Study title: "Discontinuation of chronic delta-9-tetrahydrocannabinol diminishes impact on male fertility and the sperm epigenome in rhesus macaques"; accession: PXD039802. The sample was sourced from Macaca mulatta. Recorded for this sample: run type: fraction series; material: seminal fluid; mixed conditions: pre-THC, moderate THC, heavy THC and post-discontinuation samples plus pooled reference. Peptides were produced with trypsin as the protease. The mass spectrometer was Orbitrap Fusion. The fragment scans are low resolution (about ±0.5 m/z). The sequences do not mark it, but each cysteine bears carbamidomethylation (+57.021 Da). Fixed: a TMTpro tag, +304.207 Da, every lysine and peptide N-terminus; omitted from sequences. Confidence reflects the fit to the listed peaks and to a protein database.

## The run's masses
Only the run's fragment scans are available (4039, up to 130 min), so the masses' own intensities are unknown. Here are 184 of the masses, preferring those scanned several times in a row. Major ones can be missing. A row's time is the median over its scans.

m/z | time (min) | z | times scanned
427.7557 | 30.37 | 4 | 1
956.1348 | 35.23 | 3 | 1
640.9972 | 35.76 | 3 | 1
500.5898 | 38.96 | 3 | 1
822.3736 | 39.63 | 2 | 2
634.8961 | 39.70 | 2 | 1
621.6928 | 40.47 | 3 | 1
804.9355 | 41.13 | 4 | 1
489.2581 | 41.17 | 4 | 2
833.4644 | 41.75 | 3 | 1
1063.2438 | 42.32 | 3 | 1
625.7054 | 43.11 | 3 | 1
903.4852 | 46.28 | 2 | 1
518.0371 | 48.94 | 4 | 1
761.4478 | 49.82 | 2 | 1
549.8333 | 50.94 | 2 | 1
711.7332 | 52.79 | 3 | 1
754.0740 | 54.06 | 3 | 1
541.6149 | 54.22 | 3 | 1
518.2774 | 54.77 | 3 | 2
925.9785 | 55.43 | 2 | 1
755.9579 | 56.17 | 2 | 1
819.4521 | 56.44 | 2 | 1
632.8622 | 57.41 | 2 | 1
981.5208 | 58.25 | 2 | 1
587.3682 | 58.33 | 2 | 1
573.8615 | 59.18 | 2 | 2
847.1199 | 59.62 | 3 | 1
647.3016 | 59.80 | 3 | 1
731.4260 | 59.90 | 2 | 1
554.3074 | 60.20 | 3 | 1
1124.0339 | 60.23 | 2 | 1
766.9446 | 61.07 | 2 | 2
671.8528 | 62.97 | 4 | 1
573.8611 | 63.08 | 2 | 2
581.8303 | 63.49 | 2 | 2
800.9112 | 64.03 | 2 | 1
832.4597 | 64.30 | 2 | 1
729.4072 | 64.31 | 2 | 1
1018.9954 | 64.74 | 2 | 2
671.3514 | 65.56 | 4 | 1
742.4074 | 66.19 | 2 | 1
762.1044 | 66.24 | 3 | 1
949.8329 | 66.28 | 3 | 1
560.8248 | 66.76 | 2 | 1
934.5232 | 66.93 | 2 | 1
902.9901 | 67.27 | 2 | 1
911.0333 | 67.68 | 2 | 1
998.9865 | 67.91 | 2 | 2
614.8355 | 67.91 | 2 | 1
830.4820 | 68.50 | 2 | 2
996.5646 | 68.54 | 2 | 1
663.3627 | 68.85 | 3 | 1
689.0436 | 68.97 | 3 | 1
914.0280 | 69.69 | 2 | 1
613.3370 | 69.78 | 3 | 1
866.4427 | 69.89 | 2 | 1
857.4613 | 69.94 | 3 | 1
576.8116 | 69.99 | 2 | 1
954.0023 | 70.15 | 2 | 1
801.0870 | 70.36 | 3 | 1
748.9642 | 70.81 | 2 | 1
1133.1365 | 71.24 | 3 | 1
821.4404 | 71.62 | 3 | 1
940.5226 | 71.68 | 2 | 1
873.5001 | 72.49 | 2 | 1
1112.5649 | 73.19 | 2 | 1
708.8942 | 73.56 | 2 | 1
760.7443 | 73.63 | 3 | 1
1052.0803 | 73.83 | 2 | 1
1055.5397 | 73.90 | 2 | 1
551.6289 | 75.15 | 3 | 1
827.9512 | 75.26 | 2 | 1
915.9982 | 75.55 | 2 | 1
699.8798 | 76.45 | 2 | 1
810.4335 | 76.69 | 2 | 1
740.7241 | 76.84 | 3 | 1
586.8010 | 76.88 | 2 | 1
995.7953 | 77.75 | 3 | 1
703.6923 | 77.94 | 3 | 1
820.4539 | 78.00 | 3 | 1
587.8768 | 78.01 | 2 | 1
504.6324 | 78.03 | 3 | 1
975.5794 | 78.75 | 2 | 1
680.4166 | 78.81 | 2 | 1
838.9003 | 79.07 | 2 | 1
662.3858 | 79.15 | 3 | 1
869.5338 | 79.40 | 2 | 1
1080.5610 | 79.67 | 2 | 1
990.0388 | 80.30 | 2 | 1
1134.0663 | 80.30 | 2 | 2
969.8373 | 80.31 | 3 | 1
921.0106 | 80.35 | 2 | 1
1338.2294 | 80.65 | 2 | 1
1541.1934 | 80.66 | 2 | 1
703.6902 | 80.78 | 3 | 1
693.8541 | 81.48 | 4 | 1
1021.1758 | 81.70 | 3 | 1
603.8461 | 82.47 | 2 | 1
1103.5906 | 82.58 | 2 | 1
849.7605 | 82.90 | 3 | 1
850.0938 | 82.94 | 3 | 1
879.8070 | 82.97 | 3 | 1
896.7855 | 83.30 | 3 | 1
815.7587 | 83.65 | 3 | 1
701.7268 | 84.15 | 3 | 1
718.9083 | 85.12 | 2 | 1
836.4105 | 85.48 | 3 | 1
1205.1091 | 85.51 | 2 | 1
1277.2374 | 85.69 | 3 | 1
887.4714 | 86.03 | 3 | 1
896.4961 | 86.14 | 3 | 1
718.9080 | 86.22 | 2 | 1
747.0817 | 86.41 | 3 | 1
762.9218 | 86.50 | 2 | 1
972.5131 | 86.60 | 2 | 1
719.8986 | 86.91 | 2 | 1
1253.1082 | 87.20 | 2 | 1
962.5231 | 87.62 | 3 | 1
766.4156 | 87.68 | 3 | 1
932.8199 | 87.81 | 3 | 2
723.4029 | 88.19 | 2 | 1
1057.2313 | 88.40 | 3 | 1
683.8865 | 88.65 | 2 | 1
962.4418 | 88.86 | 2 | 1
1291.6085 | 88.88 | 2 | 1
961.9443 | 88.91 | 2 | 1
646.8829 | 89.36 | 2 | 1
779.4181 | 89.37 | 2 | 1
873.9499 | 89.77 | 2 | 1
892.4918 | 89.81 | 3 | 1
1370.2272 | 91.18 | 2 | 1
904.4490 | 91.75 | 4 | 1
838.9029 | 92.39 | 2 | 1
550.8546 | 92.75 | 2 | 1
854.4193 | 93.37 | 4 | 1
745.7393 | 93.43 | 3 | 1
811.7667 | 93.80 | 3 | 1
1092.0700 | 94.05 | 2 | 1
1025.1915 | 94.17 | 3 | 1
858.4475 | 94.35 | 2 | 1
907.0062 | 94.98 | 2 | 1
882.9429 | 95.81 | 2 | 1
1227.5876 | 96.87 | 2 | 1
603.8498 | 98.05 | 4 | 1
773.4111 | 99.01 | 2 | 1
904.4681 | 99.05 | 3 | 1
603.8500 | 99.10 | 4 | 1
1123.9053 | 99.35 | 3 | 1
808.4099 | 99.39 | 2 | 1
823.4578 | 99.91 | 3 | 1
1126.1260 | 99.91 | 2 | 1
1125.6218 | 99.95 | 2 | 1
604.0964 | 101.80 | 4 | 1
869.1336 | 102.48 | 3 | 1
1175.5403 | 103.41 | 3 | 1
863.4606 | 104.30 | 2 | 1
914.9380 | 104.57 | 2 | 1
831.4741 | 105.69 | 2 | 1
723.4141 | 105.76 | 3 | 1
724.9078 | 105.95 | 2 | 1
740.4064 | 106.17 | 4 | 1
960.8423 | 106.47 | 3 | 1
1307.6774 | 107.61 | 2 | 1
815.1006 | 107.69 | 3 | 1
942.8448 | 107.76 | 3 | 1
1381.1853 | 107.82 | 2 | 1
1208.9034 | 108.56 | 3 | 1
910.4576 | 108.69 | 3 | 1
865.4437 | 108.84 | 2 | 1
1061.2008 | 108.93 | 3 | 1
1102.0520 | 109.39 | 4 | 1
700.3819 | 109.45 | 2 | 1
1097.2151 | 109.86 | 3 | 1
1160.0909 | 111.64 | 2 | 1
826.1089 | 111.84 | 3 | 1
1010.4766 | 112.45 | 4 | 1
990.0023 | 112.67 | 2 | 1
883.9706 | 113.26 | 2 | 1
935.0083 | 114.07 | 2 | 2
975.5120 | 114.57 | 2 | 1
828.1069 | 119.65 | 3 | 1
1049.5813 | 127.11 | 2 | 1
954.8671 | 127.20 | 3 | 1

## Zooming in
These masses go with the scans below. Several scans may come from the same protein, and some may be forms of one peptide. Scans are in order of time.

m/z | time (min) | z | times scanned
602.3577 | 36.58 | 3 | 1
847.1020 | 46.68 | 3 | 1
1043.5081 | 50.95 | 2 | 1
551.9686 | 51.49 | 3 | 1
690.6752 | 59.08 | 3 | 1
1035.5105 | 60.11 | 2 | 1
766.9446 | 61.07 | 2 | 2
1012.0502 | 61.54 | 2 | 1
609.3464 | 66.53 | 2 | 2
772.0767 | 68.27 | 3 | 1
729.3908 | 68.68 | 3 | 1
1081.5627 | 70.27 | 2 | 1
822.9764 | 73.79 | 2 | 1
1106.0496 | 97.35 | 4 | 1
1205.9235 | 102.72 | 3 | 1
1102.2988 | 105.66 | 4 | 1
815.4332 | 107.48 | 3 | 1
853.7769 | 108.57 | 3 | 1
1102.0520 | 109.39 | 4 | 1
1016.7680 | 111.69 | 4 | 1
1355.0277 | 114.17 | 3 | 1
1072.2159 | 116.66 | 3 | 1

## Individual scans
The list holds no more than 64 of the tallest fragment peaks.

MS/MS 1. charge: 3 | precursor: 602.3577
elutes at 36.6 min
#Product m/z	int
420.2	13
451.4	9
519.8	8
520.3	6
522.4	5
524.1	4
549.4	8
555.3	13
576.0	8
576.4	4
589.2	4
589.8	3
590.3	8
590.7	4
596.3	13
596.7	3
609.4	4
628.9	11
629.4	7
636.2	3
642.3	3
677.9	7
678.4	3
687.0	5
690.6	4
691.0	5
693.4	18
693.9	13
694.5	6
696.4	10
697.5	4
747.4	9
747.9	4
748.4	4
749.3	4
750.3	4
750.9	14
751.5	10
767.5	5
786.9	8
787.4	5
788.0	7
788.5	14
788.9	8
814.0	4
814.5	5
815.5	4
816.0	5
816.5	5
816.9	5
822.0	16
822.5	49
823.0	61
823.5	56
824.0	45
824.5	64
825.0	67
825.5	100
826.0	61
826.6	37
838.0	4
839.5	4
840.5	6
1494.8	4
Hits:
  DEGKASSAK: very likely
From: Albumin (ALB, Q28522)
Explained peaks:
| m/z | ion |
|---|---|
| 693.4 | y8++ |
| 596.3 | prec-H2O+++ |
| 420.2 | b1 |
| 555.3 | b5++ |
| 628.9 | y7++ |
| 696.4 | y4 |
| 451.4 | y1 |
| 549.4 | b2 |
| 519.8 | b4++ |
| 677.9 | b8++ |
| 522.4 | y2 |
| 767.5 | y5 |
| 609.4 | y3 |
| 697.5 | y4 M+1 |
| 642.3 | b7++ |

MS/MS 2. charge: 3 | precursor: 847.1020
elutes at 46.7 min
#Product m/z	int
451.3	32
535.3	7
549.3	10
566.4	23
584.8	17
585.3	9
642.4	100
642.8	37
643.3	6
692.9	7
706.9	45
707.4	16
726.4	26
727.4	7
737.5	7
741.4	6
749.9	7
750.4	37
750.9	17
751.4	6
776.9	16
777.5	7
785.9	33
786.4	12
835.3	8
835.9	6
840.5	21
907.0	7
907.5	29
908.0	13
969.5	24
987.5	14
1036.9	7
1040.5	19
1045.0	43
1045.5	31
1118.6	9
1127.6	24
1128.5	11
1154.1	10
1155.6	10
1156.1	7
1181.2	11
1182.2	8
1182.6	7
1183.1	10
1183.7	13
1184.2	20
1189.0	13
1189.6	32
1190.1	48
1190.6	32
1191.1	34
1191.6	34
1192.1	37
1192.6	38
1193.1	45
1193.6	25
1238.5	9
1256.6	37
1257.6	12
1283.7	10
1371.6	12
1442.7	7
Hits:
  KTCVADESAENCDK: near certain
From: Albumin (ALB, Q28522)
Explained peaks:
| m/z | ion |
|---|---|
| 642.4 | b6++ |
| 706.9 | b7++ |
| 1045.0 | b13++ |
| 750.4 | b8++ |
| 1256.6 | y8 |
| 785.9 | b9++ |
| 451.3 | y1 |
| 907.5 | b11++ |
| 726.4 | y3 |
| 1127.6 | y7 |
| 969.5 | y5 |
| 566.4 | y2 |
| 840.5 | y4 |
| 1040.5 | y6 |
| 584.8 | b5++ |
| 776.9 | b9-H2O++ |
| 987.5 | b12++ |
| 1257.6 | y8 M+1 |
| 1371.6 | y9 |
| 1128.5 | y7 M+1 |
| 1283.7 | b6 |
| 549.3 | b4++ or y2-NH3 |
| 1238.5 | y8-H2O |
| 737.5 | b1 |
| 727.4 | y3 M+1 |
| 1442.7 | y10 |
| 741.4 | b8-H2O++ |

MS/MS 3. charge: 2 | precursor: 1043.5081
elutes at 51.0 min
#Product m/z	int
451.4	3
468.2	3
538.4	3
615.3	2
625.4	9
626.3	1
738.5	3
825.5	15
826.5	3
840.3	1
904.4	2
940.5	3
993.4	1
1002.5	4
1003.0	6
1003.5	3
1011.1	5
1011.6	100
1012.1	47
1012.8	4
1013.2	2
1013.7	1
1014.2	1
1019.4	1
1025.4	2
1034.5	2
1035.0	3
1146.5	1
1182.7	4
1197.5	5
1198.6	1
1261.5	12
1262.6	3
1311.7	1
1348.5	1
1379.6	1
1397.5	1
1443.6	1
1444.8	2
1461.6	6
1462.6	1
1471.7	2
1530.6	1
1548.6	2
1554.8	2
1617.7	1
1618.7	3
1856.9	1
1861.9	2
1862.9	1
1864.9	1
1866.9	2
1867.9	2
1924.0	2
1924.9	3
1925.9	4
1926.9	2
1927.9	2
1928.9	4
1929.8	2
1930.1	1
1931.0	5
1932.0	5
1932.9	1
Hits:
  YM[Oxidation]CENQDSISSK: near certain
From: Albumin (ALB, Q28522)
Explained peaks:
| m/z | ion |
|---|---|
| 825.5 | y5 |
| 1261.5 | b7 |
| 625.4 | y3 |
| 1461.6 | b9 |
| 1182.7 | y8 |
| 1262.6 | b7 M+1 |
| 451.4 | y1 |
| 738.5 | y4 |
| 826.5 | y5 M+1 |
| 468.2 | b1 |
| 538.4 | y2 |
| 940.5 | y6 |
| 1034.5 | prec-H2O++ |
| 904.4 | b4 |
| 615.3 | b2 |
| 1548.6 | b10 |
| 1617.7 | b11-H2O |
| 1146.5 | b6 |
| 1348.5 | b8 |
| 1530.6 | b10-H2O |
| 1462.6 | b9 M+1 |
| 626.3 | y3 M+1 |

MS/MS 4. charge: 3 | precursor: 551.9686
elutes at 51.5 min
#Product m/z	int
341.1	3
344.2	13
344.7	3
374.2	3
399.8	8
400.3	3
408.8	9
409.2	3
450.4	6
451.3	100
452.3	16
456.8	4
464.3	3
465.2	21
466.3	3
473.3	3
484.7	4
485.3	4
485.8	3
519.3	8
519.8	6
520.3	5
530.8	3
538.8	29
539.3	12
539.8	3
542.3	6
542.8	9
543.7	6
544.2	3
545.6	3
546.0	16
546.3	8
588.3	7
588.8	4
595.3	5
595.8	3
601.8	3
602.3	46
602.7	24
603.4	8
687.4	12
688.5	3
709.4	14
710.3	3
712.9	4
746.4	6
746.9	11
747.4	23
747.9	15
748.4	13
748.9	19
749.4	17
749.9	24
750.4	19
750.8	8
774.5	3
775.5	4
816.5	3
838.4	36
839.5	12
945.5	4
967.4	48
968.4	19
Hits:
  CPFEEHVK: near certain
From: Albumin (ALB, Q28522)
Explained peaks:
| m/z | ion |
|---|---|
| 451.3 | y1 |
| 967.4 | b5 |
| 602.3 | b7++ |
| 838.4 | b4 |
| 465.2 | b1 |
| 968.4 | b5 M+1 |
| 452.3 | y1 M+1 |
| 546.0 | prec-H2O+++ |
| 709.4 | b3 |
| 344.2 | y3++ |
| 839.5 | b4 M+1 |
| 687.4 | y3 |
| 408.8 | y4++ |
| 399.8 | y4-H2O++ |
| 595.3 | y7++ |
| 945.5 | y5 |
| 816.5 | y4 |
| 466.3 | b1 M+1 |
| 473.3 | y5++ |
| 688.5 | y3 M+1 |
| 710.3 | b3 M+1 |

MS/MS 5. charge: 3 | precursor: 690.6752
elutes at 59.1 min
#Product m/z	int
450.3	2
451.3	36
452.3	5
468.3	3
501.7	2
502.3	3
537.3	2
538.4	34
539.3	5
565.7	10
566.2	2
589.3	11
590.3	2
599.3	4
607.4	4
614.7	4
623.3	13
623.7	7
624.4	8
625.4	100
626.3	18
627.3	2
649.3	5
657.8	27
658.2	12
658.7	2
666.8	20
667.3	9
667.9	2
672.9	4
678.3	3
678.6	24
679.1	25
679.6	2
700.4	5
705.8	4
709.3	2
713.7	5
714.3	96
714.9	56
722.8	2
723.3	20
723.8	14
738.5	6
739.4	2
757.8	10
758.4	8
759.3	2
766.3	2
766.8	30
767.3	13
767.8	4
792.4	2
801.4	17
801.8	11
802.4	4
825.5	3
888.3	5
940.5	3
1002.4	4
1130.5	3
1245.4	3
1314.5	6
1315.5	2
Relative to scan 3, the neutral mass is about 16.00 Da lighter. Recurring here: scan 3's b1, y1, y2, y3, y4, y5 and y6. Moved by the same mass: that scan's b2 to 599.3, b4 to 888.3, b6 to 1130.5, b7 to 1245.4.
Hits:
  YMCENQDSISSK: near certain
From: Albumin (ALB, Q28522)
Explained peaks:
| m/z | ion |
|---|---|
| 625.4 | y3 |
| 714.3 | b9-H2O++ |
| 451.3 | y1 |
| 538.4 | y2 |
| 766.8 | b10++ |
| 657.8 | b8-H2O++ |
| 666.8 | b8++ |
| 723.3 | b9++ |
| 626.3 | y3 M+1 |
| 801.4 | b11-H2O++ |
| 623.3 | b7++ |
| 801.8 | y11++ |
| 757.8 | b10-H2O++ |
| 565.7 | b6++ |
| 1314.5 | b8-H2O |
| 738.5 | y4 |
| 452.3 | y1 M+1 |
| 888.3 | b4 |
| 539.3 | y2 M+1 |
| 1002.4 | b5 |
| 607.4 | y3-H2O |
| 599.3 | b2 |
| 468.3 | b1 |
| 1130.5 | b6 |
| 825.5 | y5 |
| 940.5 | y6 |
| 1245.4 | b7 |
| 739.4 | y4 M+1 |

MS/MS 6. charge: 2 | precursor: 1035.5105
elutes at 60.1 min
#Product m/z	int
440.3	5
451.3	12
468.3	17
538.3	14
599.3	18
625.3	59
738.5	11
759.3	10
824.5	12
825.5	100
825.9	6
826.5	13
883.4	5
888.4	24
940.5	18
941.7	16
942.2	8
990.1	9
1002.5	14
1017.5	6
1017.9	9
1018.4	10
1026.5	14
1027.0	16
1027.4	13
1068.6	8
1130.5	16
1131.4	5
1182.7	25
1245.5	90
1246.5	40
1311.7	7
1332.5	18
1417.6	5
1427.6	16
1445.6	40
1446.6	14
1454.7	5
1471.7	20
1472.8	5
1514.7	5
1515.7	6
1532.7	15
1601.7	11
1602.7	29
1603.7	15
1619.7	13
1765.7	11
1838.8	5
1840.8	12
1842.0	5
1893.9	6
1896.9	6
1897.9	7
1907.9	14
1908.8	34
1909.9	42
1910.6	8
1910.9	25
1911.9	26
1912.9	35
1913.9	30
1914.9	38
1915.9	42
The same neutral mass as scan 5, in a different charge state. Recurring here: that scan's b6, b7, y1, y2, y3, y4, y5 and y6.
Hits:
  YMCENQDSISSK: near certain
From: Albumin (ALB, Q28522)
Explained peaks:
| m/z | ion |
|---|---|
| 825.5 | y5 |
| 1245.5 | b7 |
| 625.3 | y3 |
| 1246.5 | b7 M+1 |
| 1445.6 | b9 |
| 1602.7 | y11 |
| 1182.7 | y8 |
| 888.4 | b4 |
| 1471.7 | y10 |
| 599.3 | b2 |
| 940.5 | y6 |
| 1332.5 | b8 |
| 468.3 | b1 |
| 1427.6 | b9-H2O |
| 1130.5 | b6 |
| 1603.7 | y11 M+1 |
| 1532.7 | b10 |
| 1026.5 | prec-H2O++ |
| 1002.5 | b5 |
| 538.3 | y2 |
| 1446.6 | b9 M+1 |
| 1619.7 | b11 |
| 451.3 | y1 |
| 1601.7 | b11-H2O |
| 738.5 | y4 |
| 759.3 | b3 |
| 1068.6 | y7 |
| 1311.7 | y9 |
| 1515.7 | b10-NH3 |
| 1472.8 | y10 M+1 |
| 1131.4 | b6 M+1 |
| 1514.7 | b10-H2O |
| 1454.7 | y10-NH3 |
| 440.3 | a1 |
| 1417.6 | a9 |

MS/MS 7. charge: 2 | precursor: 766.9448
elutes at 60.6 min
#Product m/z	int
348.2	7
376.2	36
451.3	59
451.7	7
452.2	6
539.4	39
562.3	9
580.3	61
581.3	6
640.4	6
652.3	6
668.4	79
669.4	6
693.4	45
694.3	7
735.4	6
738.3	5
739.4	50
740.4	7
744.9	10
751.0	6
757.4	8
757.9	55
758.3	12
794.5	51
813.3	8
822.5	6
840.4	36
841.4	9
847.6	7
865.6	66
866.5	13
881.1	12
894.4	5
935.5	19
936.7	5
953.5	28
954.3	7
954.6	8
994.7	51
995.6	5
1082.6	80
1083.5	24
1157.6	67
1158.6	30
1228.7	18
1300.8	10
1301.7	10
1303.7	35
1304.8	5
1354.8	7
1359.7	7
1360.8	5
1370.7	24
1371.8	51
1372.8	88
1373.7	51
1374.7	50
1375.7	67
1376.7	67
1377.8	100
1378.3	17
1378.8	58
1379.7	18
Hits:
  AYEATLEK: near certain
From: Albumin (ALB, Q28522)
Explained peaks:
| m/z | ion |
|---|---|
| 1082.6 | b7 |
| 668.4 | b3 |
| 1157.6 | y7 |
| 865.6 | y5 |
| 580.3 | y2 |
| 451.3 | y1 |
| 757.9 | prec-H2O++ |
| 994.7 | y6 |
| 794.5 | y4 |
| 739.4 | b4 |
| 693.4 | y3 |
| 539.4 | b2 |
| 376.2 | b1 |
| 840.4 | b5 |
| 1158.6 | y7 M+1 |
| 953.5 | b6 |
| 1083.5 | b7 M+1 |
| 935.5 | b6-H2O |
| 866.5 | y5 M+1 |
| 562.3 | y2-H2O |
| 841.4 | b5 M+1 |
| 740.4 | b4 M+1 |
| 348.2 | a1 |
| 847.6 | y5-H2O |
| 694.3 | y3 M+1 |
| 581.3 | y2 M+1 |
| 669.4 | b3 M+1 |
| 822.5 | b5-H2O |
| 640.4 | a3 |
| 936.7 | b6-H2O M+1 |
| 995.6 | y6 M+1 |

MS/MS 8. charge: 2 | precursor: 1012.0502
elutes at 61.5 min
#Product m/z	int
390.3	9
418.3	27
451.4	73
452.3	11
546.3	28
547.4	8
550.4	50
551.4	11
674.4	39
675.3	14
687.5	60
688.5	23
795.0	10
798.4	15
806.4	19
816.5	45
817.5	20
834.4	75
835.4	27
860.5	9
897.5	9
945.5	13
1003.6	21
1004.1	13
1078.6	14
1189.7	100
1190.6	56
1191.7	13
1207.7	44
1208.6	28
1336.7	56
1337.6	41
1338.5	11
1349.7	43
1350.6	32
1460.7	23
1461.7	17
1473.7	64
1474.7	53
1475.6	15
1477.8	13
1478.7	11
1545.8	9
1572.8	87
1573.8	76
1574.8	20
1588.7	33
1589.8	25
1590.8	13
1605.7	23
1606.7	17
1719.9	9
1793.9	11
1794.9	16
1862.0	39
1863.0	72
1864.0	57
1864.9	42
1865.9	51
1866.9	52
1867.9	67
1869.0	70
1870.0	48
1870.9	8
Compared with scan 4, this peptide measures about 369.20 Da heavier. Recurring here: scan 4's y1, y3, y4 and y5. Moved by the same mass: that scan's b1 to 834.4 (b4 here), b3 to 1078.6 (b6 here), b4 to 1207.7 (b7 here), b5 to 1336.7 (b8 here).
Hits:
  LQQCPFEEHVK: near certain
From: Albumin (ALB, Q28522)
Explained peaks:
| m/z | ion |
|---|---|
| 1189.7 | y7 |
| 1572.8 | b10 |
| 1573.8 | b10 M+1 |
| 834.4 | b4 |
| 451.4 | y1 |
| 1473.7 | b9 |
| 687.5 | y3 |
| 1190.6 | y7 M+1 |
| 1336.7 | b8 |
| 1474.7 | b9 M+1 |
| 550.4 | y2 |
| 816.5 | y4 |
| 1207.7 | b7 |
| 1349.7 | y8 |
| 1337.6 | b8 M+1 |
| 674.4 | b3 |
| 1350.6 | y8 M+1 |
| 546.3 | b2 |
| 1208.6 | b7 M+1 |
| 835.4 | b4 M+1 |
| 418.3 | b1 |
| 1460.7 | y9-NH3 |
| 1605.7 | y10 |
| 688.5 | y3 M+1 |
| 806.4 | a4 |
| 1461.7 | y9-NH3 M+1 |
| 1606.7 | y10 M+1 |
| 798.4 | y4-H2O |
| 1078.6 | b6 |
| 675.3 | b3 M+1 |
| 1477.8 | y9 |
| 945.5 | y5 |
| 1478.7 | y9 M+1 |
| 452.3 | y1 M+1 |
| 551.4 | y2 M+1 |
| 390.3 | a1 |
| 547.4 | b2 M+1 |

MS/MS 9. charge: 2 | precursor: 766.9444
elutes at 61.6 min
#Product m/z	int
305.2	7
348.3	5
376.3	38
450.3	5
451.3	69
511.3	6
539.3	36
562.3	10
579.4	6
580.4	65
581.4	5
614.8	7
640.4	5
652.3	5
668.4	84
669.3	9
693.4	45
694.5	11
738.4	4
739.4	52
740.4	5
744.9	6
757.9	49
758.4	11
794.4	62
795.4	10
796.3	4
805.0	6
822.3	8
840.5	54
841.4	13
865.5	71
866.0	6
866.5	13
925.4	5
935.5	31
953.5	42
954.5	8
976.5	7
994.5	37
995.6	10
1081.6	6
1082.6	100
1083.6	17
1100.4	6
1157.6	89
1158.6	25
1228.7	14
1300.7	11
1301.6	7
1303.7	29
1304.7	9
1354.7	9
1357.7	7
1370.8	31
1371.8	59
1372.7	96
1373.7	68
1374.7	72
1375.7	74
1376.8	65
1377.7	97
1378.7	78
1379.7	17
Same precursor as scan 7. Recurring here: that scan's b7, y1, y2, y3, y4, y5, y6 and y7.
Hits:
  AYEATLEK: near certain
From: Albumin (ALB, Q28522)
Explained peaks:
| m/z | ion |
|---|---|
| 1082.6 | b7 |
| 1157.6 | y7 |
| 668.4 | b3 |
| 865.5 | y5 |
| 451.3 | y1 |
| 580.4 | y2 |
| 794.4 | y4 |
| 840.5 | b5 |
| 739.4 | b4 |
| 757.9 | prec-H2O++ |
| 693.4 | y3 |
| 953.5 | b6 |
| 376.3 | b1 |
| 994.5 | y6 |
| 539.3 | b2 |
| 935.5 | b6-H2O |
| 1158.6 | y7 M+1 |
| 1083.6 | b7 M+1 |
| 841.4 | b5 M+1 |
| 694.5 | y3 M+1 |
| 795.4 | y4 M+1 |
| 995.6 | y6 M+1 |
| 562.3 | y2-H2O |
| 669.3 | b3 M+1 |
| 822.3 | b5-H2O |
| 954.5 | b6 M+1 |
| 976.5 | y6-H2O |
| 511.3 | a2 |
| 579.4 | y7++ |
| 348.3 | a1 |
| 740.4 | b4 M+1 |
| 640.4 | a3 |
| 581.4 | y2 M+1 |
| 925.4 | a6 |

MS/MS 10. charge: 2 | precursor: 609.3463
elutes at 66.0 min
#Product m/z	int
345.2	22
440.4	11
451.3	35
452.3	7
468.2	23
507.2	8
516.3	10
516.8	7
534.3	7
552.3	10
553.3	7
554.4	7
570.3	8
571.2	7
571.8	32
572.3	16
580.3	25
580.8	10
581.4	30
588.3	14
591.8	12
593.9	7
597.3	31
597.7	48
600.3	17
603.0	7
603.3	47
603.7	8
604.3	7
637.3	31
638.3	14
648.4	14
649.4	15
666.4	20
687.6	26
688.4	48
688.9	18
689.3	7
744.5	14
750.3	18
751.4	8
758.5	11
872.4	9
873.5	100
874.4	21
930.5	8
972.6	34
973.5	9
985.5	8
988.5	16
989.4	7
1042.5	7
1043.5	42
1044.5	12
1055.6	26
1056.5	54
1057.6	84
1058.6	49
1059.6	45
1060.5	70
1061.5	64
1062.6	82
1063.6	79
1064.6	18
Hits:
  YLYEVAR: near certain
From: Albumin (ALB, Q28522)
Explained peaks:
| m/z | ion |
|---|---|
| 873.5 | b4 |
| 1043.5 | b6 |
| 972.6 | b5 |
| 637.3 | y5 |
| 581.4 | b2 |
| 468.2 | b1 |
| 345.2 | y3 |
| 874.4 | b4 M+1 |
| 750.3 | y6 |
| 600.3 | prec-H2O++ |
| 638.3 | y5 M+1 |
| 744.5 | b3 |
| 1044.5 | b6 M+1 |
| 440.4 | a1 |
| 973.5 | b5 M+1 |
| 751.4 | y6 M+1 |

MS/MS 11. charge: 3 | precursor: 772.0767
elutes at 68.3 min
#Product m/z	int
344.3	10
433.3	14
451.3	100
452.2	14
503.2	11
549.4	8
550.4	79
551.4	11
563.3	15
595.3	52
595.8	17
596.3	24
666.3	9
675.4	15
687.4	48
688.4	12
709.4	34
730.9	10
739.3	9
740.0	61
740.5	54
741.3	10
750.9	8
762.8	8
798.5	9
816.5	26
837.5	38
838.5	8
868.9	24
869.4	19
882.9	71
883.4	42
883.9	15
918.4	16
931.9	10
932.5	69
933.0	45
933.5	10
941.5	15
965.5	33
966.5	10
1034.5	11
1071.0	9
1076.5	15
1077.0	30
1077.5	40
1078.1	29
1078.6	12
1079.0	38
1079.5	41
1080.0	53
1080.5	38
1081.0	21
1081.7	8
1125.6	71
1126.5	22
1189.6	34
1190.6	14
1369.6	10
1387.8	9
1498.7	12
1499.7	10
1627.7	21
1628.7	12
Relative to scan 8, the neutral mass is about 291.12 Da heavier. Shared peaks include scan 8's y1, y2, y3, y4 and y7. Moved by the same mass: that scan's b1 to 709.4 (b3 here), b2 to 837.5 (b4 here), b3 to 965.5 (b5 here), b4 to 1125.6 (b6 here), b6 to 1369.6 (b8 here).
Hits:
  QYLQQCPFEEHVK: near certain
From: Albumin (ALB, Q28522)
Explained peaks:
| m/z | ion |
|---|---|
| 451.3 | y1 |
| 550.4 | y2 |
| 882.9 | b11++ |
| 1125.6 | b6 |
| 932.5 | b12++ |
| 595.3 | y7++ |
| 687.4 | y3 |
| 837.5 | b4 |
| 1189.6 | y7 |
| 709.4 | b3 |
| 965.5 | b5 |
| 816.5 | y4 |
| 1126.5 | b6 M+1 |
| 1627.7 | b10 |
| 941.5 | y12++ |
| 675.4 | y8++ |
| 563.3 | b6++ |
| 433.3 | b1 |
| 1190.6 | y7 M+1 |
| 452.2 | y1 M+1 |
| 1498.7 | b9 |
| 688.4 | y3 M+1 |
| 1628.7 | b10 M+1 |
| 551.4 | y2 M+1 |
| 1499.7 | b9 M+1 |
| 1369.6 | b8 |
| 344.3 | y3++ |
| 730.9 | y9-NH3++ or y9-H2O++ |
| 966.5 | b5 M+1 |
| 798.5 | y4-H2O |
| 666.3 | y8-H2O++ |
| 739.3 | y9++ |
| 838.5 | b4 M+1 |

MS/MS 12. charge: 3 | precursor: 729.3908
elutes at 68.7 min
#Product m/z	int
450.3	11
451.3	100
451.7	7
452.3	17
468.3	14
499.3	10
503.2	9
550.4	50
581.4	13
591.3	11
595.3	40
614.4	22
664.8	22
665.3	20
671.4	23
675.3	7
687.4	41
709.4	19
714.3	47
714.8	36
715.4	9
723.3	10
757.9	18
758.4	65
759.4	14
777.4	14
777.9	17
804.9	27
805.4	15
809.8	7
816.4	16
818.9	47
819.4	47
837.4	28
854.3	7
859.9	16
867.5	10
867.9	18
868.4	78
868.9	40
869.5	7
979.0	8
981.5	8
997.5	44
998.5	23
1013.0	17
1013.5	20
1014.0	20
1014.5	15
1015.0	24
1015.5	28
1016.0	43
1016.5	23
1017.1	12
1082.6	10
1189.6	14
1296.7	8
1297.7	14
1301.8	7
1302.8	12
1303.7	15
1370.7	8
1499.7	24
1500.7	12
Compared with scan 11, the neutral mass is about 128.06 Da lighter. The peaks in common include scan 11's y1, y2, y3, y4, y7, y7++ and y8++. Shifted by that mass: that scan's b3 to 581.4 (b2 here), b4 to 709.4 (b3 here), b5 to 837.4 (b4 here), b6 to 997.5 (b5 here), b9 to 1370.7 (b8 here).
Hits:
  YLQQCPFEEHVK: near certain
From: Albumin (ALB, Q28522)
Explained peaks:
| m/z | ion |
|---|---|
| 451.3 | y1 |
| 868.4 | b11++ |
| 550.4 | y2 |
| 818.9 | b10++ |
| 997.5 | b5 |
| 687.4 | y3 |
| 595.3 | y7++ |
| 837.4 | b4 |
| 1499.7 | b9 |
| 998.5 | b5 M+1 |
| 709.4 | b3 |
| 816.4 | y4 |
| 468.3 | b1 |
| 1189.6 | y7 |
| 581.4 | b2 |
| 1500.7 | b9 M+1 |
| 723.3 | prec-H2O+++ |
| 1370.7 | b8 |
| 809.8 | b10-H2O++ |
| 675.3 | y8++ |

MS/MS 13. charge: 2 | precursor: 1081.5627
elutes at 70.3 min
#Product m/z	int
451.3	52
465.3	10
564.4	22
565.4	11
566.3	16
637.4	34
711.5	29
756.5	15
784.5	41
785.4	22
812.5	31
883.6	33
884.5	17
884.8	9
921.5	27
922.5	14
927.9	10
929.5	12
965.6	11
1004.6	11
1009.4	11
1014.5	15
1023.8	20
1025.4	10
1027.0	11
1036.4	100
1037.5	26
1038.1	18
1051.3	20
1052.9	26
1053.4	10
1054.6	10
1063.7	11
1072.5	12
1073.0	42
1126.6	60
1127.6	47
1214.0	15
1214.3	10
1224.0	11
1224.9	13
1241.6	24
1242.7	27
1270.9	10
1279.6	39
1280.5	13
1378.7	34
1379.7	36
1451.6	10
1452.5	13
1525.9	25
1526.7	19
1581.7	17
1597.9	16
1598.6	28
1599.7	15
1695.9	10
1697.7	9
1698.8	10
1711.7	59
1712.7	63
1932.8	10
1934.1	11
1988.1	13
Hits:
  CTAFHDNEATFLK: near certain
From: Albumin (ALB, Q28522)
Explained peaks:
| m/z | ion |
|---|---|
| 1036.4 | b6 |
| 1712.7 | b12 M+1 |
| 1126.6 | y7 |
| 1711.7 | b12 |
| 451.3 | y1 |
| 1127.6 | y7 M+1 |
| 784.5 | b4 |
| 1279.6 | b8 |
| 1379.7 | y9 M+1 |
| 1378.7 | y9 |
| 637.4 | b3 |
| 883.6 | y5 |
| 812.5 | y4 |
| 711.5 | y3 |
| 1598.6 | b11 |
| 921.5 | b5 |
| 1037.5 | b6 M+1 |
| 1525.9 | y10 |
| 1241.6 | y8 |
| 785.4 | b4 M+1 |
| 564.4 | y2 |
| 1526.7 | y10 M+1 |
| 1581.7 | b11-NH3 |
| 884.5 | y5 M+1 |
| 566.3 | b2 |
| 1599.7 | b11 M+1 |
| 756.5 | a4 |
| 922.5 | b5 M+1 |
| 1280.5 | b8 M+1 |
| 1072.5 | prec-H2O++ |
| 565.4 | y2 M+1 |
| 465.3 | b1 |
| 1451.6 | b10 |
| 1698.8 | y12 M+1 |
| 1697.7 | y12 |

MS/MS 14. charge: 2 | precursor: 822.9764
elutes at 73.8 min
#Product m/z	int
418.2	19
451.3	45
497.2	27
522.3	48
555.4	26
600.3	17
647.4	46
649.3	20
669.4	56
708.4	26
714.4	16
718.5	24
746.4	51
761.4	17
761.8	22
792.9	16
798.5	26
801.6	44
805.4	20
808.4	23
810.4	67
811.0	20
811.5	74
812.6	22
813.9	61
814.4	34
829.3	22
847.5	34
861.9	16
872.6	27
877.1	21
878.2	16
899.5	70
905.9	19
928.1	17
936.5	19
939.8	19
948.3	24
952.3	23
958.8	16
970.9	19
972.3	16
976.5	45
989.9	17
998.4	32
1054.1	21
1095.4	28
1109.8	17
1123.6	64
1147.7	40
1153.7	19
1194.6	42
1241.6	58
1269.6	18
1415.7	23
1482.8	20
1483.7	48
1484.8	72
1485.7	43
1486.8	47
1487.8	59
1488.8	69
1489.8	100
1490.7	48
Hits:
  VNEVTEFAK: near certain
From: Albumin (ALB, Q28522)
Explained peaks:
| m/z | ion |
|---|---|
| 899.5 | y5 |
| 1123.6 | b7 |
| 813.9 | prec-H2O++ |
| 1241.6 | y8 |
| 669.4 | y3 |
| 746.4 | b4 |
| 522.3 | y2 |
| 647.4 | b3 |
| 976.5 | b6 |
| 451.3 | y1 |
| 1194.6 | b8 |
| 847.5 | b5 |
| 998.4 | y6 |
| 798.5 | y4 |

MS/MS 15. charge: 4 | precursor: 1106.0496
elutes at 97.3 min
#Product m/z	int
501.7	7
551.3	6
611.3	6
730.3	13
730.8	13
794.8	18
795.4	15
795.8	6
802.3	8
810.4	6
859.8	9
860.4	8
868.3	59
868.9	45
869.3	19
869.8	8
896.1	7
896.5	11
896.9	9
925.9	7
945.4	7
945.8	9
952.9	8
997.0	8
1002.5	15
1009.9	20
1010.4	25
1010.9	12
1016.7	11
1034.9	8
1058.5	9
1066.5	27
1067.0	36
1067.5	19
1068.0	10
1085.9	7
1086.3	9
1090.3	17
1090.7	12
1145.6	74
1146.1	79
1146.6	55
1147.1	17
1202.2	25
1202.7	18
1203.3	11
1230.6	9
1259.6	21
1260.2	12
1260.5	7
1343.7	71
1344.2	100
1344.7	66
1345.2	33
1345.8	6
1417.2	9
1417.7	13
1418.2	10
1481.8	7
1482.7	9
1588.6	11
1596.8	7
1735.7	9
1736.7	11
Hits:
  SHCLAEVENDEM[Oxidation]PADLPSLAADYVESKDVCK: near certain
From: Albumin (ALB, Q28522)
Explained peaks:
| m/z | ion |
|---|---|
| 1146.1 | y15++ |
| 1343.7 | y19++ or b22++ |
| 868.3 | b12++ or y9++ |
| 1067.0 | b16++ |
| 1202.2 | y16++ |
| 1010.4 | b15++ |
| 1259.6 | y17++ |
| 794.8 | b11++ |
| 1002.5 | b6 |
| 1417.7 | y20++ |
| 730.8 | b10++ |
| 1588.6 | b11 |
| 896.5 | y19+++ |
| 1736.7 | b12 M+1 |
| 1735.7 | b12 |
| 1230.6 | b8 |
| 802.3 | b4 |
| 997.0 | y12++ |
| 945.4 | y20+++ |
| 1481.8 | y21++ |
| 925.9 | y10++ |
| 501.7 | b6++ |
| 611.3 | y2 |
| 551.3 | b7++ |

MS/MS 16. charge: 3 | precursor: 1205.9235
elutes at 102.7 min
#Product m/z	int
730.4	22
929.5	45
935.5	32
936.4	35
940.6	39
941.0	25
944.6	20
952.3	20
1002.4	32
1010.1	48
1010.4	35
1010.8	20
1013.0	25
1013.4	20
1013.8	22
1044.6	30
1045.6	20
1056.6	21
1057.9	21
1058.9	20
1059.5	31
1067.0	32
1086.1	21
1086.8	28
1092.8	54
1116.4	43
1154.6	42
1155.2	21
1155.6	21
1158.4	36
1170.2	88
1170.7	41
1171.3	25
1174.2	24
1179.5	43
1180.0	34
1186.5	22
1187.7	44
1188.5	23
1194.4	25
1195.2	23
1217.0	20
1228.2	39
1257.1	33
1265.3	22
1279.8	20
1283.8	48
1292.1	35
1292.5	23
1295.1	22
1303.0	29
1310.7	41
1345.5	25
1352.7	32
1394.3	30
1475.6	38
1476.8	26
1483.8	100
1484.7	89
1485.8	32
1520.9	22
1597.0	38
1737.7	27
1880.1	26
Hits:
  SHCLAEVENDEM[Oxidation]PADLPSLAADYVESK as its M+1 isotope: likely
From: Albumin (ALB, Q28522), if the peptide is right
Explained peaks:
| m/z | ion |
|---|---|
| 1483.8 | y11 |
| 1484.7 | y11 M+1 |
| 1010.1 | b15++ |
| 929.5 | y5 |
| 940.6 | y15++ |
| 1597.0 | y12 |
| 1158.4 | b18++ |
| 1002.4 | b6 |
| 1044.6 | y6 |
| 1880.1 | y15 |
| 1186.5 | y8 |
| 730.4 | b10++ |
| 1045.6 | y6 M+1 |
| 952.3 | b14++ |

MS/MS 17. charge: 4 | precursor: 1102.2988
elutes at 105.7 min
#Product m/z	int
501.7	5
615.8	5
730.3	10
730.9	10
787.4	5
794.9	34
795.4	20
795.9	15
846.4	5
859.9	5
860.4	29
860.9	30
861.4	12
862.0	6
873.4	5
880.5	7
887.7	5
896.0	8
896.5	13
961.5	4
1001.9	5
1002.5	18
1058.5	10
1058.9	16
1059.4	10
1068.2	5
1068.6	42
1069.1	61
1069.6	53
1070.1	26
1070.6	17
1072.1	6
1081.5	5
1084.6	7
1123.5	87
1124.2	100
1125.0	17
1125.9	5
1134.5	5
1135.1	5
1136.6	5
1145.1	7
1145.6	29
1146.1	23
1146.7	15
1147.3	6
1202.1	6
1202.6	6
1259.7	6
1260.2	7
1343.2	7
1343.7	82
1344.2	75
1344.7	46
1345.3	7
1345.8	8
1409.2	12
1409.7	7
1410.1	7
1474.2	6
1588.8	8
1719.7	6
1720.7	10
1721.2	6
Hits:
  SHCLAEVENDEMPADLPSLAADYVESKDVCK as its M+1 isotope: toss-up
  SHCLAEVEN[Deamidated]DEMPADLPSLAADYVESKDVCK: long shot
A deamidated peptide is hard to tell from a heavier isotope of the unmodified one.
From: Albumin (ALB, Q28522), if the peptide is right
Explained peaks (top candidate):
| m/z | ion |
|---|---|
| 1343.7 | y19++ |
| 794.9 | b11++ |
| 860.9 | b12++ |
| 1145.6 | y15++ |
| 1002.5 | b6 |
| 1058.9 | b16++ |
| 896.5 | y19+++ |
| 1409.2 | y20++ |
| 1059.4 | y23+++ |
| 730.3 | b10++ |
| 1588.8 | b11 |
| 1719.7 | b12 |
| 1259.7 | y17++ |
| 501.7 | b6++ |
| 1136.6 | y15-H2O++ |
| 873.4 | b5 |
| 615.8 | b8++ |
| 1001.9 | b15++ |
| 961.5 | y11++ |

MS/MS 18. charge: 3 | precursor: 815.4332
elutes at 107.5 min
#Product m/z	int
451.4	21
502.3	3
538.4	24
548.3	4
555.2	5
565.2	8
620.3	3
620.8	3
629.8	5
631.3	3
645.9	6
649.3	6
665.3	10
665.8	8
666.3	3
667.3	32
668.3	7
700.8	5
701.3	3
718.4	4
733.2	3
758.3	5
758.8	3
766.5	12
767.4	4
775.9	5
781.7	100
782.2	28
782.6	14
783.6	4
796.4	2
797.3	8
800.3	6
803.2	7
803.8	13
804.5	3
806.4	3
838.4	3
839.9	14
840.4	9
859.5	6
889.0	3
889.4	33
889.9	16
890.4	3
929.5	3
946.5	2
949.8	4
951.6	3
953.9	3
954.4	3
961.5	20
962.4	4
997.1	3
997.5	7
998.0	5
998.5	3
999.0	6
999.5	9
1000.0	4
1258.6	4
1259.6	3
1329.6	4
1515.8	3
Hits:
  EMPADLPSLAADYVESK: near certain
From: Albumin (ALB, Q28522)
Explained peaks:
| m/z | ion |
|---|---|
| 889.4 | b14++ |
| 667.3 | y3 |
| 538.4 | y2 |
| 451.4 | y1 |
| 961.5 | b6 |
| 839.9 | b13++ |
| 766.5 | y4 |
| 665.3 | b10++ |
| 565.2 | b2 |
| 668.3 | y3 M+1 |
| 758.3 | b12++ |
| 629.8 | b9++ |
| 767.4 | y4 M+1 |
| 1258.6 | b9 |
| 962.4 | b6 M+1 |
| 1329.6 | b10 |
| 620.8 | b9-H2O++ |
| 929.5 | y5 |
| 1515.8 | b12 |
| 953.9 | b15++ |
| 1259.6 | b9 M+1 |

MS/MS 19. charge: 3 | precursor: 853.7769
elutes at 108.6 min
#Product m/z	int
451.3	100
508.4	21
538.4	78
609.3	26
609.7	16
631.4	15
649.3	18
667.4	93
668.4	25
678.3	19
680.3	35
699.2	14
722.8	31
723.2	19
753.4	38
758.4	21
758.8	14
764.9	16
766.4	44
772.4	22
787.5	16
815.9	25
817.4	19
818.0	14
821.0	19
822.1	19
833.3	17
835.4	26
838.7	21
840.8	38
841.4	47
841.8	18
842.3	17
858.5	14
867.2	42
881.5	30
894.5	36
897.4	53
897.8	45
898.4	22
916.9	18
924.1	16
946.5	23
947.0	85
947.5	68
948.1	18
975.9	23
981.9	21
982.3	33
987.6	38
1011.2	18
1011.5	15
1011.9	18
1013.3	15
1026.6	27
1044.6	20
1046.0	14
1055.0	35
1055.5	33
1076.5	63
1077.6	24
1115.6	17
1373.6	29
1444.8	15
Relative to scan 18, the neutral mass is about 115.03 Da heavier. Shared peaks include that scan's y1, y2, y3 and y4. Shifted by that mass, divided by the ion's charge: scan 18's b2 to 680.3 (b3 here), b6 to 1076.5 (b7 here), b9 to 1373.6 (b10 here), b10 to 1444.8 (b11 here), b10++ to 722.8 (b11++ here).
Hits:
  DEMPADLPSLAADYVESK: near certain
From: Albumin (ALB, Q28522)
Explained peaks:
| m/z | ion |
|---|---|
| 451.3 | y1 |
| 667.4 | y3 |
| 947.0 | b15++ |
| 538.4 | y2 |
| 1076.5 | b7 |
| 897.4 | b14++ |
| 766.4 | y4 |
| 680.3 | b3 |
| 1055.0 | b17++ |
| 722.8 | b11++ |
| 1373.6 | b10 |
| 1026.6 | y6-H2O |
| 668.4 | y3 M+1 |
| 815.9 | b13++ |
| 1077.6 | b7 M+1 |
| 758.4 | b12++ |
| 1044.6 | y6 |
| 678.3 | b10-H2O++ |
| 1115.6 | y7 |
| 1444.8 | b11 |
| 1011.5 | b16++ |
| 1046.0 | b17-H2O++ |

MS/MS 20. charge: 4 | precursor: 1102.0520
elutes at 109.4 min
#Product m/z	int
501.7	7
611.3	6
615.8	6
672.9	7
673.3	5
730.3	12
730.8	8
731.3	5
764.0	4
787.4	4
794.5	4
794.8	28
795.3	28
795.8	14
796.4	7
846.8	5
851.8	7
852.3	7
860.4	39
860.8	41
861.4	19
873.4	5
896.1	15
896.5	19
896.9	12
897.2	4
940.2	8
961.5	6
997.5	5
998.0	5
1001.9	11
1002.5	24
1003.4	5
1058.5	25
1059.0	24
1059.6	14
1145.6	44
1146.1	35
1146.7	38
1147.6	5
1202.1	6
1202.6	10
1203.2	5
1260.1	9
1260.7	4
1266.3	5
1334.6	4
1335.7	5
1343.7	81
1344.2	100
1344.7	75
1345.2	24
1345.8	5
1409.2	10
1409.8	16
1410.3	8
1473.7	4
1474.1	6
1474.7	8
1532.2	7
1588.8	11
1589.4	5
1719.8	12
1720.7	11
Against scan 15, this peptide measures about 15.99 Da lighter. The peaks in common include scan 15's b6, b6++, b10++, b11, b11++, y2, y15++ and y19+++. Moved by the same mass, divided by the ion's charge: that scan's b12 to 1719.8, b16++ to 1058.5.
Hits:
  SHCLAEVENDEMPADLPSLAADYVESKDVCK: near certain
From: Albumin (ALB, Q28522)
Explained peaks:
| m/z | ion |
|---|---|
| 1344.2 | y19++ |
| 1145.6 | y15++ |
| 860.8 | b12++ |
| 795.3 | b11++ |
| 1058.5 | b16++ |
| 1002.5 | b6 |
| 896.5 | y19+++ |
| 730.3 | b10++ |
| 1719.8 | b12 |
| 1720.7 | b12 M+1 |
| 1588.8 | b11 |
| 1001.9 | b15++ |
| 1202.6 | a8 or y16++ |
| 1409.2 | y20++ |
| 501.7 | b6++ |
| 611.3 | y2 |
| 615.8 | b8++ |
| 961.5 | y11++ |
| 873.4 | b5 |
| 1003.4 | b6 M+1 |
| 1335.7 | b22++ |

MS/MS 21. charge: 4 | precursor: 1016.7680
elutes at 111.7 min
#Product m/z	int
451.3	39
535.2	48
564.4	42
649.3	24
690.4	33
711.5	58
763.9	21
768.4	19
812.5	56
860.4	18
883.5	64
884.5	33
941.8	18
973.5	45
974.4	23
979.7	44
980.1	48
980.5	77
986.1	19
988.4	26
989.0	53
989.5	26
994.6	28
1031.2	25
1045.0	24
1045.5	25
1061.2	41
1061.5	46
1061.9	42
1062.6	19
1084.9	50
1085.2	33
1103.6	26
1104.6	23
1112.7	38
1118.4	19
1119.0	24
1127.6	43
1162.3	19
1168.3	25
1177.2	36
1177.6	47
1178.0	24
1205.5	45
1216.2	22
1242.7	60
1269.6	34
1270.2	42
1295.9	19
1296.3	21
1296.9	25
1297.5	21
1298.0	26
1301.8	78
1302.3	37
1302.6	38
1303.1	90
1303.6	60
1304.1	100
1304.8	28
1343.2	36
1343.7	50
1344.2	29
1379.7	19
Relative to scan 13, this peptide measures about 1901.93 Da heavier. Recurring here: that scan's y1, y2, y3, y4 and y5.
Hits:
  DDNPNLPPLVRPEVDVMCTAFHDN[Deamidated]EATFLK: very likely
From: Albumin (ALB, Q28522)
Explained peaks:
| m/z | ion |
|---|---|
| 883.5 | y5 |
| 1242.7 | y8 |
| 711.5 | y3 |
| 812.5 | y4 |
| 989.0 | b15++ |
| 535.2 | b2 |
| 1061.5 | b25+++ |
| 1205.5 | b29+++ |
| 973.5 | b6 |
| 1127.6 | y7 |
| 564.4 | y2 |
| 451.3 | y1 |
| 1343.2 | y20++ or b21++ |
| 1269.6 | b20++ |
| 690.4 | y9++ or b10++ |
| 884.5 | y5 M+1 |
| 994.6 | y6-H2O |
| 1103.6 | b17++ |
| 1031.2 | y24+++ |
| 649.3 | b3 |
| 1045.0 | y15++ |
| 974.4 | b6 M+1 |
| 763.9 | y10++ |
| 1379.7 | y9 or b10 |
| 768.4 | b11++ or y17+++ |
| 860.4 | b5 |
| 941.8 | b22+++ |

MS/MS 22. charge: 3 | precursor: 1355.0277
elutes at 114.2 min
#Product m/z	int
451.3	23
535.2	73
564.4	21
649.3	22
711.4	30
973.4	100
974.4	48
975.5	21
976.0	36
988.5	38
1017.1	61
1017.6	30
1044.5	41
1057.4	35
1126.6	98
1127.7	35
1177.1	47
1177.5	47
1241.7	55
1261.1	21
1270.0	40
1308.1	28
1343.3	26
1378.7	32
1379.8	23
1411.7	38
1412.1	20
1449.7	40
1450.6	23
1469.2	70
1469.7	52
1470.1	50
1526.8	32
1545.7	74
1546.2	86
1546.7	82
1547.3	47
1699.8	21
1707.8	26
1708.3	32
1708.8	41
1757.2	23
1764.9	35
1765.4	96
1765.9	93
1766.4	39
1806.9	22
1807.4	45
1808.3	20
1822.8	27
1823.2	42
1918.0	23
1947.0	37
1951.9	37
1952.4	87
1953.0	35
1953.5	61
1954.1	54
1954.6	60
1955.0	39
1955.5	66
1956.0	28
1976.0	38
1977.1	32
Against scan 21, this peptide measures about 0.98 Da lighter. Shared peaks include scan 21's b2, b3, b6, b20++, y1, y2, y3 and y15++.
Hits:
  DDNPNLPPLVRPEVDVMCTAFHDNEATFLK: very likely
From: Albumin (ALB, Q28522)
Explained peaks:
| m/z | ion |
|---|---|
| 973.4 | b6 |
| 1126.6 | y7 |
| 1765.4 | y28++ |
| 1546.2 | y24++ |
| 535.2 | b2 |
| 1469.2 | b23++ |
| 1241.7 | y8 |
| 974.4 | b6 M+1 |
| 1177.1 | y28+++ |
| 1044.5 | y15++ |
| 1270.0 | b20++ |
| 1976.0 | b15 |
| 1411.7 | b22++ |
| 988.5 | b15++ |
| 1127.7 | y7 M+1 |
| 1708.3 | y27++ |
| 1378.7 | y9 |
| 1977.1 | b15 M+1 |
| 711.4 | y3 |
| 1822.8 | y29++ |
| 1343.3 | b21++ |
| 451.3 | y1 |
| 1806.9 | b29++ |
| 649.3 | b3 |
| 1261.1 | b20-NH3++ or b20-H2O++ |
| 564.4 | y2 |

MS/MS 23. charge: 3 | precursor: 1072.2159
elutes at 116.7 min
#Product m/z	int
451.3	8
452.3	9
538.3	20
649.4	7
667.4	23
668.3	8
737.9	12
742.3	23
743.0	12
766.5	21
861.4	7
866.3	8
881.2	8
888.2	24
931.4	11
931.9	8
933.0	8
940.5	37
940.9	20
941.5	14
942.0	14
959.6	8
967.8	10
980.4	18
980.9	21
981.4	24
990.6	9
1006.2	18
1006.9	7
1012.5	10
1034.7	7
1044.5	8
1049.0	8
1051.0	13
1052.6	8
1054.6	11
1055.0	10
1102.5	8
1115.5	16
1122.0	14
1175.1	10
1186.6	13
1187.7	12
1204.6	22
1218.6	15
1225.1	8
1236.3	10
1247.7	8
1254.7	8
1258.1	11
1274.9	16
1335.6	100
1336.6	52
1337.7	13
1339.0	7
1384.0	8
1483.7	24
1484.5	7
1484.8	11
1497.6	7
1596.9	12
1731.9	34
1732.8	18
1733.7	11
Compared with scan 19, the neutral mass is about 655.32 Da heavier. The peaks in common include that scan's y1, y2, y3, y4, y6 and y7. Moved by the same mass, divided by the ion's charge: scan 19's b3 to 1335.6 (b9 here), b7 to 1731.9 (b13 here), b14++ to 1225.1 (b20++ here), b15++ to 1274.9 (b21++ here), b16++ to 1339.0 (b22++ here).
Hits:
  LAEVENDEMPADLPSLAADYVESK: very likely
From: Albumin (ALB, Q28522)
Explained peaks:
| m/z | ion |
|---|---|
| 1335.6 | b9 |
| 1336.6 | b9 M+1 |
| 940.5 | y15++ |
| 1731.9 | b13 |
| 1483.7 | y11 |
| 742.3 | y11++ |
| 667.4 | y3 |
| 1204.6 | b8 |
| 766.5 | y4 |
| 538.3 | y2 |
| 1006.2 | y16++ or b16-H2O++ |
| 1732.8 | b13 M+1 |
| 1274.9 | b21++ |
| 1115.5 | y7 |
| 1186.6 | y8 or b8-H2O |
| 1051.0 | b17++ |
| 1596.9 | y12 |
| 931.4 | y15-H2O++ |
| 866.3 | b13++ |
| 1044.5 | y6 |
| 1225.1 | b20++ |
| 668.3 | y3 M+1 |
| 451.3 | y1 |
| 649.4 | y3-H2O |
| 1339.0 | b22++ |

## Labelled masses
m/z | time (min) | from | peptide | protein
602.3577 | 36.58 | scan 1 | DEGKASSAK | ALB
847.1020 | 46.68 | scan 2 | KTCVADESAENCDK | ALB
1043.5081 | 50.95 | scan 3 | YM[Oxidation]CENQDSISSK | ALB
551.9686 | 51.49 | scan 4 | CPFEEHVK | ALB
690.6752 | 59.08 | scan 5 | YMCENQDSISSK | ALB
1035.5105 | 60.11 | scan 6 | YMCENQDSISSK | ALB
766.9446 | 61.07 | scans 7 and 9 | AYEATLEK | ALB
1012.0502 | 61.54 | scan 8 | LQQCPFEEHVK | ALB
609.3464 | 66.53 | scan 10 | YLYEVAR | ALB
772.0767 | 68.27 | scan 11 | QYLQQCPFEEHVK | ALB
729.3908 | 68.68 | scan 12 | YLQQCPFEEHVK | ALB
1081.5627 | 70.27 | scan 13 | CTAFHDNEATFLK | ALB
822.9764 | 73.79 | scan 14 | VNEVTEFAK | ALB
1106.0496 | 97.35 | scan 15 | SHCLAEVENDEM[Oxidation]PADLPSLAADYVESKDVCK | ALB
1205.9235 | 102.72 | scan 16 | SHCLAEVENDEM[Oxidation]PADLPSLAADYVESK as its M+1 isotope (uncertain) | ALB, if the peptide is right
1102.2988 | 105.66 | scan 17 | SHCLAEVENDEMPADLPSLAADYVESKDVCK as its M+1 isotope (only a guess) | ALB, if the peptide is right
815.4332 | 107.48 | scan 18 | EMPADLPSLAADYVESK | ALB
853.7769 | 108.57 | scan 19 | DEMPADLPSLAADYVESK | ALB
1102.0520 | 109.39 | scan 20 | SHCLAEVENDEMPADLPSLAADYVESKDVCK | ALB
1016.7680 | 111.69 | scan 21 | DDNPNLPPLVRPEVDVMCTAFHDN[Deamidated]EATFLK | ALB
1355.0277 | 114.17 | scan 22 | DDNPNLPPLVRPEVDVMCTAFHDNEATFLK | ALB
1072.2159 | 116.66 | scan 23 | LAEVENDEMPADLPSLAADYVESK | ALB

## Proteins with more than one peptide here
- Scans 1, 2, 3, 4, 5, 6, 7, 8, 9, 10, 11, 12, 13, 14, 15, 18, 19, 20, 21, 22 and 23: 16 peptides of Albumin (ALB, Q28522). These scans cover residues 45-57, 59-80, 123-152, 154-160, 203-211, 279-290, 303-333 and 368-375 of its 600 residues. Scans 16 and 17 may belong here too.